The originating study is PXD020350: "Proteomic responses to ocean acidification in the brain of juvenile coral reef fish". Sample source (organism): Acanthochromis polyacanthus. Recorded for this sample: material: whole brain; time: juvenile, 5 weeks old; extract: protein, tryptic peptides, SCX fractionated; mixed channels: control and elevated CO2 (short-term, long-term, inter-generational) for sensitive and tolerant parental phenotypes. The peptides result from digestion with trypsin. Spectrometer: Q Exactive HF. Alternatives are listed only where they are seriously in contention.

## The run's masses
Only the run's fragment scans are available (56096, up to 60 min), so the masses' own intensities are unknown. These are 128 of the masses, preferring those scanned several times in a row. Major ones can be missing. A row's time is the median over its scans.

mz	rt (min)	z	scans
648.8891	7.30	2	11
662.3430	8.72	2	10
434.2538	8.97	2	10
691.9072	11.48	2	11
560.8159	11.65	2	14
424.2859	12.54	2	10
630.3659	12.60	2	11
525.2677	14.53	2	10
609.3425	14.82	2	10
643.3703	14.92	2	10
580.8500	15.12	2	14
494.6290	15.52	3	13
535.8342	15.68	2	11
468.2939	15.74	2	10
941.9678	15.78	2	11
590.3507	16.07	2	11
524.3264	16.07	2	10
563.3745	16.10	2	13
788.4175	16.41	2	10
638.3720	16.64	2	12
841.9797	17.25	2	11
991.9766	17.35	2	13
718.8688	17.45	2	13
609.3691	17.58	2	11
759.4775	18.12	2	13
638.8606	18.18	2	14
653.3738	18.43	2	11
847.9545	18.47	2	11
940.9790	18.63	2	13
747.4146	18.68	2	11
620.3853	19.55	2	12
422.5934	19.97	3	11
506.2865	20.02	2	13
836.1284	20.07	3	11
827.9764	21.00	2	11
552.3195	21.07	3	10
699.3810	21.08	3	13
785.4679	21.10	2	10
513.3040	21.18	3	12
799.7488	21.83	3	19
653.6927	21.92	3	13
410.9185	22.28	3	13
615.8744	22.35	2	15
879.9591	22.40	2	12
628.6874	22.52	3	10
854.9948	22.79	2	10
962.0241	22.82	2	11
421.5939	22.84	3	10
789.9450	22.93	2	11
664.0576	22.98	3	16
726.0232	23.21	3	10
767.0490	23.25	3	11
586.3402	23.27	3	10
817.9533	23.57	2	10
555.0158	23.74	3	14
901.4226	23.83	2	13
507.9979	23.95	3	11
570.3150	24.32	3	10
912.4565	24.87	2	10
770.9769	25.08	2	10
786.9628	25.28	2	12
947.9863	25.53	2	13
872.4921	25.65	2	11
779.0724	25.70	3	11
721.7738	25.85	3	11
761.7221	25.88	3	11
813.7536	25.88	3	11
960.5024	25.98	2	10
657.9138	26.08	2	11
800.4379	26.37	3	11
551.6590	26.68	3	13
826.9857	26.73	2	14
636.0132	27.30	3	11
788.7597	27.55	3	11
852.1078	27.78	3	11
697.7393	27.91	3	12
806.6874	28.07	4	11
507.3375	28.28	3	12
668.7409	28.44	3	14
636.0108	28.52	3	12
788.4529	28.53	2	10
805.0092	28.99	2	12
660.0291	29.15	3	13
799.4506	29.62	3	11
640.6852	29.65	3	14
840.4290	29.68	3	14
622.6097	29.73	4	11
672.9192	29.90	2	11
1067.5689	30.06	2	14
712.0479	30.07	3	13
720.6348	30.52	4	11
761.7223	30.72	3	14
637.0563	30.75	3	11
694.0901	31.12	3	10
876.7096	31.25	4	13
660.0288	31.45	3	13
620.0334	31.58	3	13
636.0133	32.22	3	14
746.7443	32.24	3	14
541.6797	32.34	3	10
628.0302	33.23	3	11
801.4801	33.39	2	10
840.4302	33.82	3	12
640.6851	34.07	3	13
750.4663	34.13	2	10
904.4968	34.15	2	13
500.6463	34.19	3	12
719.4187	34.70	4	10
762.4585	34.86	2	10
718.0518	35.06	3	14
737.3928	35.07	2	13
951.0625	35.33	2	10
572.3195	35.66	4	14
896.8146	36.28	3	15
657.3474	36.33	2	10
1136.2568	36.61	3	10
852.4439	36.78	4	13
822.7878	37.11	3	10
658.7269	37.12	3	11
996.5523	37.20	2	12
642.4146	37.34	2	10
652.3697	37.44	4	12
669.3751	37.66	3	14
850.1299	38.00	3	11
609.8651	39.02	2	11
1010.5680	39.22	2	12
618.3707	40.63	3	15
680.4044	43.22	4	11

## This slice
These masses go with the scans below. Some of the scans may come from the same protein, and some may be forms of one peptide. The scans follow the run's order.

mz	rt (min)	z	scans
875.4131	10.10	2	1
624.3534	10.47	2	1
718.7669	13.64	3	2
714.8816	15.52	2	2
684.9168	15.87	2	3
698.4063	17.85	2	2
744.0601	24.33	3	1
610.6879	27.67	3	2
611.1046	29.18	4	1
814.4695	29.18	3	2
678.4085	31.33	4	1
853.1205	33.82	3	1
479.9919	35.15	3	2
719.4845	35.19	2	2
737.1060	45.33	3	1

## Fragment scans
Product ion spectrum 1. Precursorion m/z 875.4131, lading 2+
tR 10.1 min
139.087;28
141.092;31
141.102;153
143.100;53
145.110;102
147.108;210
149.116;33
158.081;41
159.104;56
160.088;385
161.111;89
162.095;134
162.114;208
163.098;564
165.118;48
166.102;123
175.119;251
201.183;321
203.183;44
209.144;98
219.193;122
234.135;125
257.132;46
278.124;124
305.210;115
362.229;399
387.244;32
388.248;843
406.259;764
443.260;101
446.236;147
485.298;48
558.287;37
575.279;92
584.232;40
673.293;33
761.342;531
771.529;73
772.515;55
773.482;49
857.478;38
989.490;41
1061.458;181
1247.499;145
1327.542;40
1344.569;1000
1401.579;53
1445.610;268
Peak assignments: 175.119: y1 +R, 446.236: y4 +AAE, 575.279: y5 +E, 761.342: y7 +GE, 1061.458: y10 +GQD, 1344.569: y13 +PGE, 406.259: b1 +[iTRAQ8plex]-T, 989.490: b7, 1327.542: y13-NH3, 485.298: b2-H2O, 584.232: PGEGQD internal
Best match: [iTRAQ8plex]-TPGEGQDGEEAAER [confident]

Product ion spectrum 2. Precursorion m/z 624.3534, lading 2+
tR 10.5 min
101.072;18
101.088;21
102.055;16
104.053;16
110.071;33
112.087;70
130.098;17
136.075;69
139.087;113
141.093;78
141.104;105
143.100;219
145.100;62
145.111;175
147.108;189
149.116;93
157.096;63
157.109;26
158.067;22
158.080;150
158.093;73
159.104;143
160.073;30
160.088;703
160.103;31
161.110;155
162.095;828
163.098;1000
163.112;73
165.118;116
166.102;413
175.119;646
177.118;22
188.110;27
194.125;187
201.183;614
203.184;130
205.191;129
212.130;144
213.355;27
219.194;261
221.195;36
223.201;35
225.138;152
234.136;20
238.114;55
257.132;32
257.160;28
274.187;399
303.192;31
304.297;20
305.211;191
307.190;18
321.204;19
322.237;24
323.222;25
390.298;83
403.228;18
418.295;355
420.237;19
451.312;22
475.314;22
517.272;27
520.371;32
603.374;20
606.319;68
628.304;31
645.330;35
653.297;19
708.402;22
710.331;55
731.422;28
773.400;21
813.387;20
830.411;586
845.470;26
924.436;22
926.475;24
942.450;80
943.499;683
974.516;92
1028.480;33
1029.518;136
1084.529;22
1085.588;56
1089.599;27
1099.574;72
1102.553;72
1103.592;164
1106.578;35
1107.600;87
Peak assignments: 175.119: y1 +R, 274.187: y2 +V, 403.228: y3 +E, 517.272: y4 +N, 645.330: y5 +Q, 773.400: y6 +Q, 830.411: y7 +G, 418.295: b1 +[iTRAQ8plex]-I, 475.314: b2 +G, 603.374: b3 +Q, 731.422: b4 +Q, 845.470: b5 +N, 974.516: b6 +E, 157.109: y1-H2O, 158.093: y1-NH3, 257.160: y2-NH3, 628.304: y5-NH3, 813.387: y7-NH3, 390.298: a1, 101.072: imm Q, 102.055: imm E, 112.087: imm R-NH3, 305.211: whole tag
Best match: [iTRAQ8plex]-IGQQNEVR [confident]

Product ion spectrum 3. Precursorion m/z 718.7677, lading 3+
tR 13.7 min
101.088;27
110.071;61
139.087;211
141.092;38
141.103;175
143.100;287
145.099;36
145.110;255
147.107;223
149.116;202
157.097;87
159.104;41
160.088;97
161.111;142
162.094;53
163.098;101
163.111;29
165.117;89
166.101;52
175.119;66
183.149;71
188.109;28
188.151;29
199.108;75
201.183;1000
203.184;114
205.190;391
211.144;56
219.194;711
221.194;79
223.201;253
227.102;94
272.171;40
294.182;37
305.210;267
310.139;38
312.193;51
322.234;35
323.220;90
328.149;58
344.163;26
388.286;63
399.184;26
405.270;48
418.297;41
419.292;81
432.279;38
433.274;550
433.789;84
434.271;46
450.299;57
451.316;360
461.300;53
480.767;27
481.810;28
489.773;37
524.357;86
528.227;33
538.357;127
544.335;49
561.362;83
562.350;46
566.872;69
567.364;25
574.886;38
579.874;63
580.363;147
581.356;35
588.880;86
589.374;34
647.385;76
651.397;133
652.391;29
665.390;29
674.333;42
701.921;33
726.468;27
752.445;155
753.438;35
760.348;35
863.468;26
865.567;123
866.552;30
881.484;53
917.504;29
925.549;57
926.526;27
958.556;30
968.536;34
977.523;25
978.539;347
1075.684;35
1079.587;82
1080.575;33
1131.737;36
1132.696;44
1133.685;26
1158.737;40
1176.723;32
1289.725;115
Peak assignments: 451.316: y1 +K[iTRAQ8plex], 580.363: y2 +E, 651.397: y3 +A, 752.445: y4 +T, 881.484: y5 +E, 978.539: y6 +P, 489.773: y6++, 1079.587: y7 +T, 1289.725: y9 +PI, 433.274: b1 +[iTRAQ8plex]-Q, 865.567: b2 +K[iTRAQ8plex], 481.810: b3++ +P, 538.357: b4++ +I, 588.880: b5++ +T, 701.921: b7++ +PE, 562.350: y2-H2O, 863.468: y5-H2O, 480.767: y6-H2O++, 1158.737: b5-H2O, 579.874: b5-H2O++, 405.270: a1, 294.182: PIT-H2O internal, 310.139: TPE-H2O internal, 312.193: PIT internal, 328.149: TPE internal, 399.184: PETA internal, 528.227: PETAE internal, 305.210: whole tag
Best match: [iTRAQ8plex]-QK[iTRAQ8plex]PITPETAEK[iTRAQ8plex] [confident]

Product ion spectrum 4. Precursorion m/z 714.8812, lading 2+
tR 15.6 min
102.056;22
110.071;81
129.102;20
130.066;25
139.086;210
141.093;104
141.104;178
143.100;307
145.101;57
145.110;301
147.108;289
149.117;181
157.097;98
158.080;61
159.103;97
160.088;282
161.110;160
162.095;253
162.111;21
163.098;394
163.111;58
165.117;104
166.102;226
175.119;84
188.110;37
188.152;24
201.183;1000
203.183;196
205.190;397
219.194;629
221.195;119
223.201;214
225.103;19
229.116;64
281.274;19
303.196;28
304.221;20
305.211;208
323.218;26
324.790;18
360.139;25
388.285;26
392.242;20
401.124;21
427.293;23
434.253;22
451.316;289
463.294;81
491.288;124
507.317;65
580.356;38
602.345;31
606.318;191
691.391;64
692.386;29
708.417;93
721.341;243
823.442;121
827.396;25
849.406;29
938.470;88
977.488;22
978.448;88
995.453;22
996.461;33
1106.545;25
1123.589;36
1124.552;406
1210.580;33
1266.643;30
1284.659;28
Peak assignments: none
Best match: no reliable match

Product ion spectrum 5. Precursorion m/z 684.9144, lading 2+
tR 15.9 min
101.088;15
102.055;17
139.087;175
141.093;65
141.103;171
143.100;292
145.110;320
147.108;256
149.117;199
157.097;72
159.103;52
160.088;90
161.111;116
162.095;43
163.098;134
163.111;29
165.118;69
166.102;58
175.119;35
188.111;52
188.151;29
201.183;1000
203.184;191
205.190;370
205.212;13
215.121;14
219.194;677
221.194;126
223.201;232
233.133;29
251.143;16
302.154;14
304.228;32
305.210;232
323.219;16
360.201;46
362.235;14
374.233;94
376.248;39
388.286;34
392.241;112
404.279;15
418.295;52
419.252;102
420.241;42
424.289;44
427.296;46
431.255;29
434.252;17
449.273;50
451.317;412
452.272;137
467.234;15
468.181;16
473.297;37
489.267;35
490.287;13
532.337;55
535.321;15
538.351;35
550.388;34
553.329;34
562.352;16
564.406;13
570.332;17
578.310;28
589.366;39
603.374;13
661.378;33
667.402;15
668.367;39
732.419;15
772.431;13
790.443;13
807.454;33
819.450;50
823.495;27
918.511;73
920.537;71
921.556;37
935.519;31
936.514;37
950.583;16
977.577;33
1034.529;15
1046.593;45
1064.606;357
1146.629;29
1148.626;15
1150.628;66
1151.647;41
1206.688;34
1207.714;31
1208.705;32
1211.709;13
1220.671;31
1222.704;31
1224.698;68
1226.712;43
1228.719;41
Peak assignments: 451.317: y1 +K[iTRAQ8plex], 550.388: y2 +V, 950.583: y6, 419.252: b1 +[iTRAQ8plex]-N, 532.337: b2 +L, 661.378: b3 +E, 819.450: b5 +SA, 918.511: b6 +V, 102.055: imm E, 305.210: whole tag
Best match: [iTRAQ8plex]-NLESAVK[iTRAQ8plex] [possible]; [iTRAQ8plex]-NLAESVK[iTRAQ8plex] [unlikely]
More than one peptide fits the precursor and some of the fragments.

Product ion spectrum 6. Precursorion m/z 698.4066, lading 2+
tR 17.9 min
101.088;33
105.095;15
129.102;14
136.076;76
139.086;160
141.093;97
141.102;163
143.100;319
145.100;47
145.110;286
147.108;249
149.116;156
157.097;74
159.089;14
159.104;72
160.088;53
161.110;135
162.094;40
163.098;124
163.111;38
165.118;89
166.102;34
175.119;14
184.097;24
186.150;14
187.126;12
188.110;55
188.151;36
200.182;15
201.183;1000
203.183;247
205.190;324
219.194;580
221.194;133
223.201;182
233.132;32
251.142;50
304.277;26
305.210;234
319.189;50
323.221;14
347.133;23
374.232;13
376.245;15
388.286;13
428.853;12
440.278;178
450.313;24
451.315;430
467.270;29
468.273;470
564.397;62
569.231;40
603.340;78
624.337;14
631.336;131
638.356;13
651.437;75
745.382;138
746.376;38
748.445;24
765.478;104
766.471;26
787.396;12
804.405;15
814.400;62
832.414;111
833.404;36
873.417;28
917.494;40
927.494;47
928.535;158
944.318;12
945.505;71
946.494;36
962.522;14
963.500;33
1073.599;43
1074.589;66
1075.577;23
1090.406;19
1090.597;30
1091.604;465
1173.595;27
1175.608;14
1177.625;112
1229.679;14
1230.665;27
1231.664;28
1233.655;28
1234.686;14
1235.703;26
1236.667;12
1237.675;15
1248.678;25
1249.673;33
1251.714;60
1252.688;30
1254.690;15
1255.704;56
Peak assignments: none
Best match: none found

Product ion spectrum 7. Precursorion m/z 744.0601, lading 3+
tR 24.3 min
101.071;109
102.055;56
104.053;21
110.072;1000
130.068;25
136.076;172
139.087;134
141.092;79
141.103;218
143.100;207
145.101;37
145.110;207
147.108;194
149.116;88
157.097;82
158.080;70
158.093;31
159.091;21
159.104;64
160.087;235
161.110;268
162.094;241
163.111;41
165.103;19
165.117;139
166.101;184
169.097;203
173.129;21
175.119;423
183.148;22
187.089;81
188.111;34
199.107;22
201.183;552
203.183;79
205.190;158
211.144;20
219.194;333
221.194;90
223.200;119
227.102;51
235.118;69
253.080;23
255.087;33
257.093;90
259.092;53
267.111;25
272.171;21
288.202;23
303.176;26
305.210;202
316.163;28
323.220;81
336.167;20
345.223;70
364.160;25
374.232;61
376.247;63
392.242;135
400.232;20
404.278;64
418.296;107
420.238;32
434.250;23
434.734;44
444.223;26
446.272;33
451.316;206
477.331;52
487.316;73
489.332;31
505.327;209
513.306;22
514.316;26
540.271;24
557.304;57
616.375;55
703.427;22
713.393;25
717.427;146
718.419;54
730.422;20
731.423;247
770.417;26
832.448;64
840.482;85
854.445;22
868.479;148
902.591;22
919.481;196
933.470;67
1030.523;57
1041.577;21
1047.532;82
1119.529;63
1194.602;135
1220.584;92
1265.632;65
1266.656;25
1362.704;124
Peak assignments: 175.119: y1 +R, 288.202: y2 +L, 446.272: y4 +SA, 616.375: y6 +GI, 717.427: y7 +T, 832.448: y8 +D, 919.481: y9 +S, 1047.532: y10 +Q, 1194.602: y11 +F, 1265.632: y12 +A, 1362.704: y13 +P, 392.242: b1 +[iTRAQ8plex]-S, 505.327: b2 +L, 731.423: b4 +PE, 868.479: b5 +H, 158.093: y1-NH3, 1030.523: y10-NH3, 487.316: b2-H2O, 477.331: a2, 703.427: a4, 840.482: a5, 316.163: PAF internal, 364.160: PEH internal, 444.223: PAFQ internal, 101.071: imm Q, 102.055: imm E, 110.072: imm H, 305.210: whole tag
Best match: [iTRAQ8plex]-SLPEHPAFQSDTGISALR [confident]

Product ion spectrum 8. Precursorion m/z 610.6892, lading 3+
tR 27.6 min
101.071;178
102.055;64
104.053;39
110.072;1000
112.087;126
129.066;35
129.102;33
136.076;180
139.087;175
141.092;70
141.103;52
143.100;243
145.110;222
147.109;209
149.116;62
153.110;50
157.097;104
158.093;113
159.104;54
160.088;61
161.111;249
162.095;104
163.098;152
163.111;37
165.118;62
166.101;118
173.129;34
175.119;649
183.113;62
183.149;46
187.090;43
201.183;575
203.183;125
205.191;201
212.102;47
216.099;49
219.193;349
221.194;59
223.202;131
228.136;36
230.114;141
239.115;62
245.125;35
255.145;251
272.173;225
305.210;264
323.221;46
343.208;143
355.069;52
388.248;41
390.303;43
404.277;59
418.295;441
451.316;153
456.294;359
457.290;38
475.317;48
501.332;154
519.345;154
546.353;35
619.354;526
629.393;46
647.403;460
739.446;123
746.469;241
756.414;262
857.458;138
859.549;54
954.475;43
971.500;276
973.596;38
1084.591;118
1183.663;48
Peak assignments: 175.119: y1 +R, 272.173: y2 +P, 343.208: y3 +A, 456.294: y4 +L, 619.354: y5 +Y, 756.414: y6 +H, 857.458: y7 +T, 971.500: y8 +N, 1084.591: y9 +L, 1183.663: y10 +V, 418.295: b1 +[iTRAQ8plex]-L, 519.345: b2 +T, 647.403: b3 +Q, 746.469: b4 +V, 859.549: b5 +L, 973.596: b6 +N, 158.093: y1-NH3, 255.145: y2-NH3, 954.475: y8-NH3, 501.332: b2-H2O, 629.393: b3-H2O, 390.303: a1, 212.102: TQ-H2O internal, 216.099: NT internal, 228.136: QV internal, 230.114: TQ internal, 239.115: TH internal, 101.071: imm Q, 110.072: imm H, 112.087: imm R-NH3, 136.076: imm Y, 305.210: whole tag
Best match: [iTRAQ8plex]-LTQVLNTHYLAPR [confident]

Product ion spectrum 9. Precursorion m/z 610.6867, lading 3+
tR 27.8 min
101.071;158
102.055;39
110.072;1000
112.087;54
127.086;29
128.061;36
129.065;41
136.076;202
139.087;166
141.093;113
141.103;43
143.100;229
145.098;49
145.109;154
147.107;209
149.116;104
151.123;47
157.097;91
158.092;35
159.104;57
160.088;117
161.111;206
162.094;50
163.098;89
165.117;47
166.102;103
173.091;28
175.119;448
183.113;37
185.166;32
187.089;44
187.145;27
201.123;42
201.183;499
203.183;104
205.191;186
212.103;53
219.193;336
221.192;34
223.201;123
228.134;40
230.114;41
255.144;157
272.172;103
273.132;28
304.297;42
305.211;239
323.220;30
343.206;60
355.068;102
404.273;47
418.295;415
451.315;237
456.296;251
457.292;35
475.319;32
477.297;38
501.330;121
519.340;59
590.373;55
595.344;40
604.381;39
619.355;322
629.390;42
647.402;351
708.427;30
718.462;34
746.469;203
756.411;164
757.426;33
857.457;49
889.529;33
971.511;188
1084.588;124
The same precursor as scan 8 and at about the same time. Recurring here: that scan's y2, y3, y4, y5, y6, y7, y8 and y9.
Peak assignments: 175.119: y1 +R, 272.172: y2 +P, 343.206: y3 +A, 456.296: y4 +L, 619.355: y5 +Y, 756.411: y6 +H, 857.457: y7 +T, 971.511: y8 +N, 1084.588: y9 +L, 418.295: b1 +[iTRAQ8plex]-L, 519.340: b2 +T, 647.402: b3 +Q, 746.469: b4 +V, 158.092: y1-NH3, 255.144: y2-NH3, 501.330: b2-H2O, 629.390: b3-H2O, 212.103: TQ-H2O internal, 228.134: QV internal, 230.114: TQ internal, 101.071: imm Q, 110.072: imm H, 112.087: imm R-NH3, 136.076: imm Y, 305.211: whole tag
Best match: [iTRAQ8plex]-LTQVLNTHYLAPR [confident]

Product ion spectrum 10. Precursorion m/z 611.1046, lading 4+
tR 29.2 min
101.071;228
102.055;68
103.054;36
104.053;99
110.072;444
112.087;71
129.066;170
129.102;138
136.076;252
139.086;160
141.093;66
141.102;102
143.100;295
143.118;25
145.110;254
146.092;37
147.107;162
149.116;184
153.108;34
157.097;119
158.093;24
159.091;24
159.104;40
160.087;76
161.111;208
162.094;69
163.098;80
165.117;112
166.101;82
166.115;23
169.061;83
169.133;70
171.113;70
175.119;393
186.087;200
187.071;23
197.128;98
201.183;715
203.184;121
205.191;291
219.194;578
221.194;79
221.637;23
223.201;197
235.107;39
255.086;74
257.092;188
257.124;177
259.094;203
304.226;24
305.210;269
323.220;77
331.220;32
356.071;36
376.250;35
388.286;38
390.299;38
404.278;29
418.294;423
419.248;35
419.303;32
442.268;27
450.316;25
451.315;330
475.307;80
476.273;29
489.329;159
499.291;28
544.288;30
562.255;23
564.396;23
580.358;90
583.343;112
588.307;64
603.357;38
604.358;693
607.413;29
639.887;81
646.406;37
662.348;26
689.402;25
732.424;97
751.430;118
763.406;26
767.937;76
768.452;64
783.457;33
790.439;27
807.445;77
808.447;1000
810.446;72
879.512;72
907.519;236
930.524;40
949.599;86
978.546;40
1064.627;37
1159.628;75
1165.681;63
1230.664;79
Peak assignments: 175.119: y1 +R, 607.413: y2 +K[iTRAQ8plex], 949.599: y5 +TQI, 475.307: y5++, 1064.627: y6 +D, 1165.681: y7 +T, 583.343: y7++, 639.887: y8++ +L, 732.424: y10++ +GQ, 767.937: y11++ +A, 418.294: b1 +[iTRAQ8plex]-L, 489.329: b2 +A, 604.358: b3 +D, 751.430: b4 +F, 808.447: b5 +G, 907.519: b6 +V, 978.546: b7 +A, 158.093: y1-NH3, 790.439: b5-H2O, 390.299: a1, 257.124: AGQ internal, 101.071: imm Q, 112.087: imm R-NH3, 305.210: whole tag
Best match: [iTRAQ8plex]-LADFGVAGQLTDTQIK[iTRAQ8plex]R [confident]

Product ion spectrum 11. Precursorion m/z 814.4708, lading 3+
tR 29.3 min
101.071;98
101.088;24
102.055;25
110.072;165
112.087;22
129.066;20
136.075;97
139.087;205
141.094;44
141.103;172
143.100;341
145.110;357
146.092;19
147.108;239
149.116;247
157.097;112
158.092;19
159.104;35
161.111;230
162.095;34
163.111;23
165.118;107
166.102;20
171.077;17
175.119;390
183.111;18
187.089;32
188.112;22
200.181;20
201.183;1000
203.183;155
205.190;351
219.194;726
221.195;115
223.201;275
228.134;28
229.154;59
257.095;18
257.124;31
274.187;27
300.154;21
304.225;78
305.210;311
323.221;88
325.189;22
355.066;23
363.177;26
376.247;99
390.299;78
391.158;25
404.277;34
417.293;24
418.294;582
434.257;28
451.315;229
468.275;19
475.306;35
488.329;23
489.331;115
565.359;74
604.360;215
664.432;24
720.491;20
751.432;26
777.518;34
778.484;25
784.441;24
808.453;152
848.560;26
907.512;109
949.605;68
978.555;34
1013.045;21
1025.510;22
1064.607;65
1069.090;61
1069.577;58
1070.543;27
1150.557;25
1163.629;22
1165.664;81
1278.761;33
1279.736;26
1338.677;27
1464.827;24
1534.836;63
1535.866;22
Same neutral mass as scan 10, at another charge and at about the same time. Recurring here: that scan's b4, b5, b6, b7, y1, y5, y5++ and y7.
Peak assignments: 175.119: y1 +R, 720.491: y3 +IK[iTRAQ8plex], 848.560: y4 +Q, 949.605: y5 +T, 475.306: y5++, 1165.664: y7 +TD, 1278.761: y8 +L, 418.294: b1 +[iTRAQ8plex]-L, 489.331: b2 +A, 604.360: b3 +D, 751.432: b4 +F, 808.453: b5 +G, 907.512: b6 +V, 978.555: b7 +A, 1163.629: b9 +GQ, 158.092: y1-NH3, 390.299: a1, 228.134: GVA internal, 257.124: AGQ internal, 391.158: ADFG internal, 101.071: imm Q, 112.087: imm R-NH3, 305.210: whole tag
Best match: [iTRAQ8plex]-LADFGVAGQLTDTQIK[iTRAQ8plex]R [confident]

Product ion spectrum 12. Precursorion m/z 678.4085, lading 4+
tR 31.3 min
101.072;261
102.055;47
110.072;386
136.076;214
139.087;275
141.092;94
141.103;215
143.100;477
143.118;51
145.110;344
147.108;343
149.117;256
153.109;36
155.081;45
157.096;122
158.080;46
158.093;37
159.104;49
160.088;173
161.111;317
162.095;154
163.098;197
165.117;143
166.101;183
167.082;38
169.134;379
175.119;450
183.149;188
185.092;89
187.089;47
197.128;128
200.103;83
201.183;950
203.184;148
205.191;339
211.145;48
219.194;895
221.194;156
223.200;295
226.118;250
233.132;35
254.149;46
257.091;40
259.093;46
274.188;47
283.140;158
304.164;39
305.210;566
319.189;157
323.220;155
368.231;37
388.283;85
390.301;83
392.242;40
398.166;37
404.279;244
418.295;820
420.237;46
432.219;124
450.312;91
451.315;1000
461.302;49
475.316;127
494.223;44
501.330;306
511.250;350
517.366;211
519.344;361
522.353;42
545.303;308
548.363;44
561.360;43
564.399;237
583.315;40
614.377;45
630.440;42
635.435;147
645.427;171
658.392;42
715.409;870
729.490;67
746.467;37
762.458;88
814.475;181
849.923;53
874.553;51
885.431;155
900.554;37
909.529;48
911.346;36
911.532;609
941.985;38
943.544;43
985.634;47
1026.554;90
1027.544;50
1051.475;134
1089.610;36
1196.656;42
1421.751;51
Peak assignments: 175.119: y1 +R, 304.164: y2 +E, 432.219: y3 +Q, 545.303: y4 +L, 658.392: y5 +I, 715.409: y6 +G, 814.475: y7 +V, 911.532: y8 +P, 1026.554: y9 +D, 1196.656: y11 +GL, 1421.751: y13 +PQ, 418.295: b1 +[iTRAQ8plex]-I, 519.344: b2 +T, 729.490: b4 +PI, 645.427: b6++ +QK[iTRAQ8plex], 900.554: b11++, 158.093: y1-NH3, 501.330: b2-H2O, 390.301: a1, 254.149: PVG internal, 283.140: PQG internal, 511.250: PQGLD internal, 101.072: imm Q, 102.055: imm E, 305.210: whole tag
Best match: [iTRAQ8plex]-ITPIQK[iTRAQ8plex]PQGLDPVGILQER [confident]

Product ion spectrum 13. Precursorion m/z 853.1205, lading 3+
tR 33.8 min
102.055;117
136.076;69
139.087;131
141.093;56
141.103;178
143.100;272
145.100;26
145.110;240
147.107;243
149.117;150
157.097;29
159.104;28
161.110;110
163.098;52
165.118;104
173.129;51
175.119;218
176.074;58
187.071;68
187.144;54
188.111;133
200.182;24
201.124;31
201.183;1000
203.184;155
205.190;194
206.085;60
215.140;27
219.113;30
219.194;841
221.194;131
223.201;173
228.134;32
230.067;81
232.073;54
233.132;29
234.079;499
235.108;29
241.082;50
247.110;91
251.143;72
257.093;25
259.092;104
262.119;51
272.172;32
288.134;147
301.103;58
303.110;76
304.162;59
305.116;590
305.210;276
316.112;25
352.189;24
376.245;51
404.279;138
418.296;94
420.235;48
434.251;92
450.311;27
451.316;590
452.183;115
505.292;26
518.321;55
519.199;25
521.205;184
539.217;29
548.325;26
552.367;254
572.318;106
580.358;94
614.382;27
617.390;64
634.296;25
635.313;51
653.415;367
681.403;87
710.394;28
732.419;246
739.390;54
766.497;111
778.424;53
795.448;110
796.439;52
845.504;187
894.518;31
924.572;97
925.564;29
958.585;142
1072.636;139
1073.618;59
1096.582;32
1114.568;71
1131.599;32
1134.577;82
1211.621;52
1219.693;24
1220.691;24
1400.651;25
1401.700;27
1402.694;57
Peak assignments: 451.316: y1 +K[iTRAQ8plex], 580.358: y2 +E, 681.403: y3 +T, 795.448: y4 +N, 894.518: y5 +V, 404.279: b1 +[iTRAQ8plex]-V, 518.321: b2 +N, 617.390: b3 +V, 732.419: b4 +D, 845.504: b5 +I, 958.585: b6 +I, 1072.636: b7 +N, 1219.693: b8 +F, 778.424: y4-NH3, 102.055: imm E, 305.210: whole tag, 1220.691: b8 13C
Best match: [iTRAQ8plex]-VNVDIINFGEEEVNTEK[iTRAQ8plex] [confident]

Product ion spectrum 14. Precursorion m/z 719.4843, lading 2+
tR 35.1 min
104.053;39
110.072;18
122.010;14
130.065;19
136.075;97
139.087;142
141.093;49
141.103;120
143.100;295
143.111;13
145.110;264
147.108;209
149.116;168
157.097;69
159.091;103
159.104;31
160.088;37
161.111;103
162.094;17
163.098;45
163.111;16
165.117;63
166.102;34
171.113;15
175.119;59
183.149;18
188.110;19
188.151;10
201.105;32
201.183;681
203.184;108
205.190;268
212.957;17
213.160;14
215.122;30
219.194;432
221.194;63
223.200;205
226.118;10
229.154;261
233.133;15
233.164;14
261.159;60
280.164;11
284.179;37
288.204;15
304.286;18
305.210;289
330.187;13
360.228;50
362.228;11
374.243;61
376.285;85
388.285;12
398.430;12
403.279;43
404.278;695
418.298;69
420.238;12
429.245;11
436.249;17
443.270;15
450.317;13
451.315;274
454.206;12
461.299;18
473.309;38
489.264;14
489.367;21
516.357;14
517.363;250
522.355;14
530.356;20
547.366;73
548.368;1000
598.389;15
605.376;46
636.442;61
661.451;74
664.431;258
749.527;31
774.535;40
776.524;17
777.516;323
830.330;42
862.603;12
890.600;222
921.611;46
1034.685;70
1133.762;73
Peak assignments: 451.315: y1 +K[iTRAQ8plex], 548.368: y2 +P, 661.451: y3 +I, 774.535: y4 +L, 921.611: y5 +F, 1034.685: y6 +L, 404.278: b1 +[iTRAQ8plex]-V, 517.363: b2 +L, 664.431: b3 +F, 777.516: b4 +L, 890.600: b5 +I, 530.356: y2-H2O, 376.285: a1, 489.367: a2, 862.603: a5, 374.243: LFL internal, 305.210: whole tag
Best match: [iTRAQ8plex]-VLFLIPK[iTRAQ8plex] [confident]

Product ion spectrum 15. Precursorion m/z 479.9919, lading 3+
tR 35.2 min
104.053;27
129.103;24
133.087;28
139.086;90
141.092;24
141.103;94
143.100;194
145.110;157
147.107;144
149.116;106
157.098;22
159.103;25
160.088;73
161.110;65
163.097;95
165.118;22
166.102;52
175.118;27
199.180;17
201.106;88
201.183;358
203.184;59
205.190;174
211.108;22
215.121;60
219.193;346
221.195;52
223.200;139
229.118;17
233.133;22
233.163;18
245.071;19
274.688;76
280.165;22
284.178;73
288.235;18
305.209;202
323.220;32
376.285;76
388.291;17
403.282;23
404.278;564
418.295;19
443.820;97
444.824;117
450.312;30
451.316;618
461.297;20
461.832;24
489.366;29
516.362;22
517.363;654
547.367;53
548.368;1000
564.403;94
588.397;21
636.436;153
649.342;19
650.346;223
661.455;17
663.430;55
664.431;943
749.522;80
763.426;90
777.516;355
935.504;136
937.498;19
Same neutral mass as scan 14, in a different charge state and at about the same time. Recurring here: scan 14's b1, b2, b3, b4, y1, y2 and y3.
Peak assignments: 451.316: y1 +K[iTRAQ8plex], 548.368: y2 +P, 274.688: y2++, 661.455: y3 +I, 404.278: b1 +[iTRAQ8plex]-V, 517.363: b2 +L, 664.431: b3 +F, 777.516: b4 +L, 376.285: a1, 489.366: a2, 636.436: a3, 749.522: a4, 305.209: whole tag
Best match: [iTRAQ8plex]-VLFLIPK[iTRAQ8plex] [confident]

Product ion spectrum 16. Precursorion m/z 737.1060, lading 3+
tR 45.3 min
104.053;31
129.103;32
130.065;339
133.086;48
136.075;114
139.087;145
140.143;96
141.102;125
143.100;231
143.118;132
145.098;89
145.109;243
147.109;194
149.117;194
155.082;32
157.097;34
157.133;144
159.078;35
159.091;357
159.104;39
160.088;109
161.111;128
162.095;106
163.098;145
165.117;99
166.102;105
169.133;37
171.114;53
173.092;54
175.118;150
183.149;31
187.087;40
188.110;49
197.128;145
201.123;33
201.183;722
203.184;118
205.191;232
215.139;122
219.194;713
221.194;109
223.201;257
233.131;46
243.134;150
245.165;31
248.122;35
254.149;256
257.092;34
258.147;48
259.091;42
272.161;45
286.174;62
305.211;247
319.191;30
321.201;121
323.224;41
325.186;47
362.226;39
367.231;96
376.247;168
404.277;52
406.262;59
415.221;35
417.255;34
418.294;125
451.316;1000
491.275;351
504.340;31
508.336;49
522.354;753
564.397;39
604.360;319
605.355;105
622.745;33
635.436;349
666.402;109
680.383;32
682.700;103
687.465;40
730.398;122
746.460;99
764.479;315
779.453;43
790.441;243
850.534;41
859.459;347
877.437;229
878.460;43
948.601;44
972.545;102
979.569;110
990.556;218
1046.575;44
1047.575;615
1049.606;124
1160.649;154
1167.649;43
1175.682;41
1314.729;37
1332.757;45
Peak assignments: 451.316: y1 +K[iTRAQ8plex], 522.354: y2 +A, 635.436: y3 +L, 764.479: y4 +E, 948.601: y6 +AI, 376.247: b1 +[iTRAQ8plex]-A, 491.275: b2 +D, 604.360: b3 +I, 790.441: b4 +W, 990.556: b6 +SL, 1047.575: b7 +G, 1160.649: b8 +I, 1332.757: b10 +TA, 504.340: y2-H2O, 746.460: y4-H2O, 859.459: b5-H2O, 972.545: b6-H2O, 1314.729: b10-H2O, 254.149: GIT-H2O internal, 272.161: GIT internal, 286.174: ITA internal, 415.221: TAIE internal, 159.091: imm W, 305.211: whole tag
Best match: [iTRAQ8plex]-ADIWSLGITAIELAK[iTRAQ8plex] [confident]

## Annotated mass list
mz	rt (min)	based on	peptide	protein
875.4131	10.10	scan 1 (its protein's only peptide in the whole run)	[iTRAQ8plex]-TPGEGQDGEEAAER	Transmembrane protein 169b (A0A3Q1GXT7) (rests on one peptide)
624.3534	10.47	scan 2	[iTRAQ8plex]-IGQQNEVR	SWI/SNF related BAF chromatin remodeling complex subunit ATPase 4 (A0A3Q1FX33)
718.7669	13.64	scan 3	[iTRAQ8plex]-QK[iTRAQ8plex]PITPETAEK[iTRAQ8plex]	Cell division control protein 42 homolog (A0A3Q1GV38)
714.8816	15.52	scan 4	unassigned	-
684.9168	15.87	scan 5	[iTRAQ8plex]-NLESAVK[iTRAQ8plex] (only a guess)	Nck-associated protein 1 (A0A3Q1EAG2), if the peptide is right
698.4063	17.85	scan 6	unassigned	-
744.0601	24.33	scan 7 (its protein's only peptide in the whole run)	[iTRAQ8plex]-SLPEHPAFQSDTGISALR	TBC1 domain family member 8B (A0A3Q1HJ50) (rests on one peptide)
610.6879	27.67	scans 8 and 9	[iTRAQ8plex]-LTQVLNTHYLAPR	SWI/SNF related BAF chromatin remodeling complex subunit ATPase 4 (A0A3Q1FX33)
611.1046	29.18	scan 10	[iTRAQ8plex]-LADFGVAGQLTDTQIK[iTRAQ8plex]R	Serine/threonine-protein kinase 24 (A0A3Q1HX86)
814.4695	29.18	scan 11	[iTRAQ8plex]-LADFGVAGQLTDTQIK[iTRAQ8plex]R	Serine/threonine-protein kinase 24 (A0A3Q1HX86)
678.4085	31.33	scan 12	[iTRAQ8plex]-ITPIQK[iTRAQ8plex]PQGLDPVGILQER	a variant or close relative of SWI/SNF related BAF chromatin remodeling complex subunit ATPase 4 (A0A3Q1FX33)
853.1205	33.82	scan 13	[iTRAQ8plex]-VNVDIINFGEEEVNTEK[iTRAQ8plex]	26S proteasome non-ATPase regulatory subunit 4 (A0A3Q1FZ38)
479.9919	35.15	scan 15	[iTRAQ8plex]-VLFLIPK[iTRAQ8plex]	Serine/threonine-protein kinase 24 (A0A3Q1HX86)
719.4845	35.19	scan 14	[iTRAQ8plex]-VLFLIPK[iTRAQ8plex]	Serine/threonine-protein kinase 24 (A0A3Q1HX86)
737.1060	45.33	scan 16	[iTRAQ8plex]-ADIWSLGITAIELAK[iTRAQ8plex]	Serine/threonine-protein kinase 24 (A0A3Q1HX86)

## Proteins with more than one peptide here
- Scans 2, 8, 9 and 12: 3 peptides of SWI/SNF related BAF chromatin remodeling complex subunit ATPase 4 (A0A3Q1FX33) or of its close relatives.
- Scans 10, 11, 14, 15 and 16: 3 peptides of Serine/threonine-protein kinase 24 (A0A3Q1HX86). These scans cover residues 160-176, 200-214 and 227-233 of its 434 residues.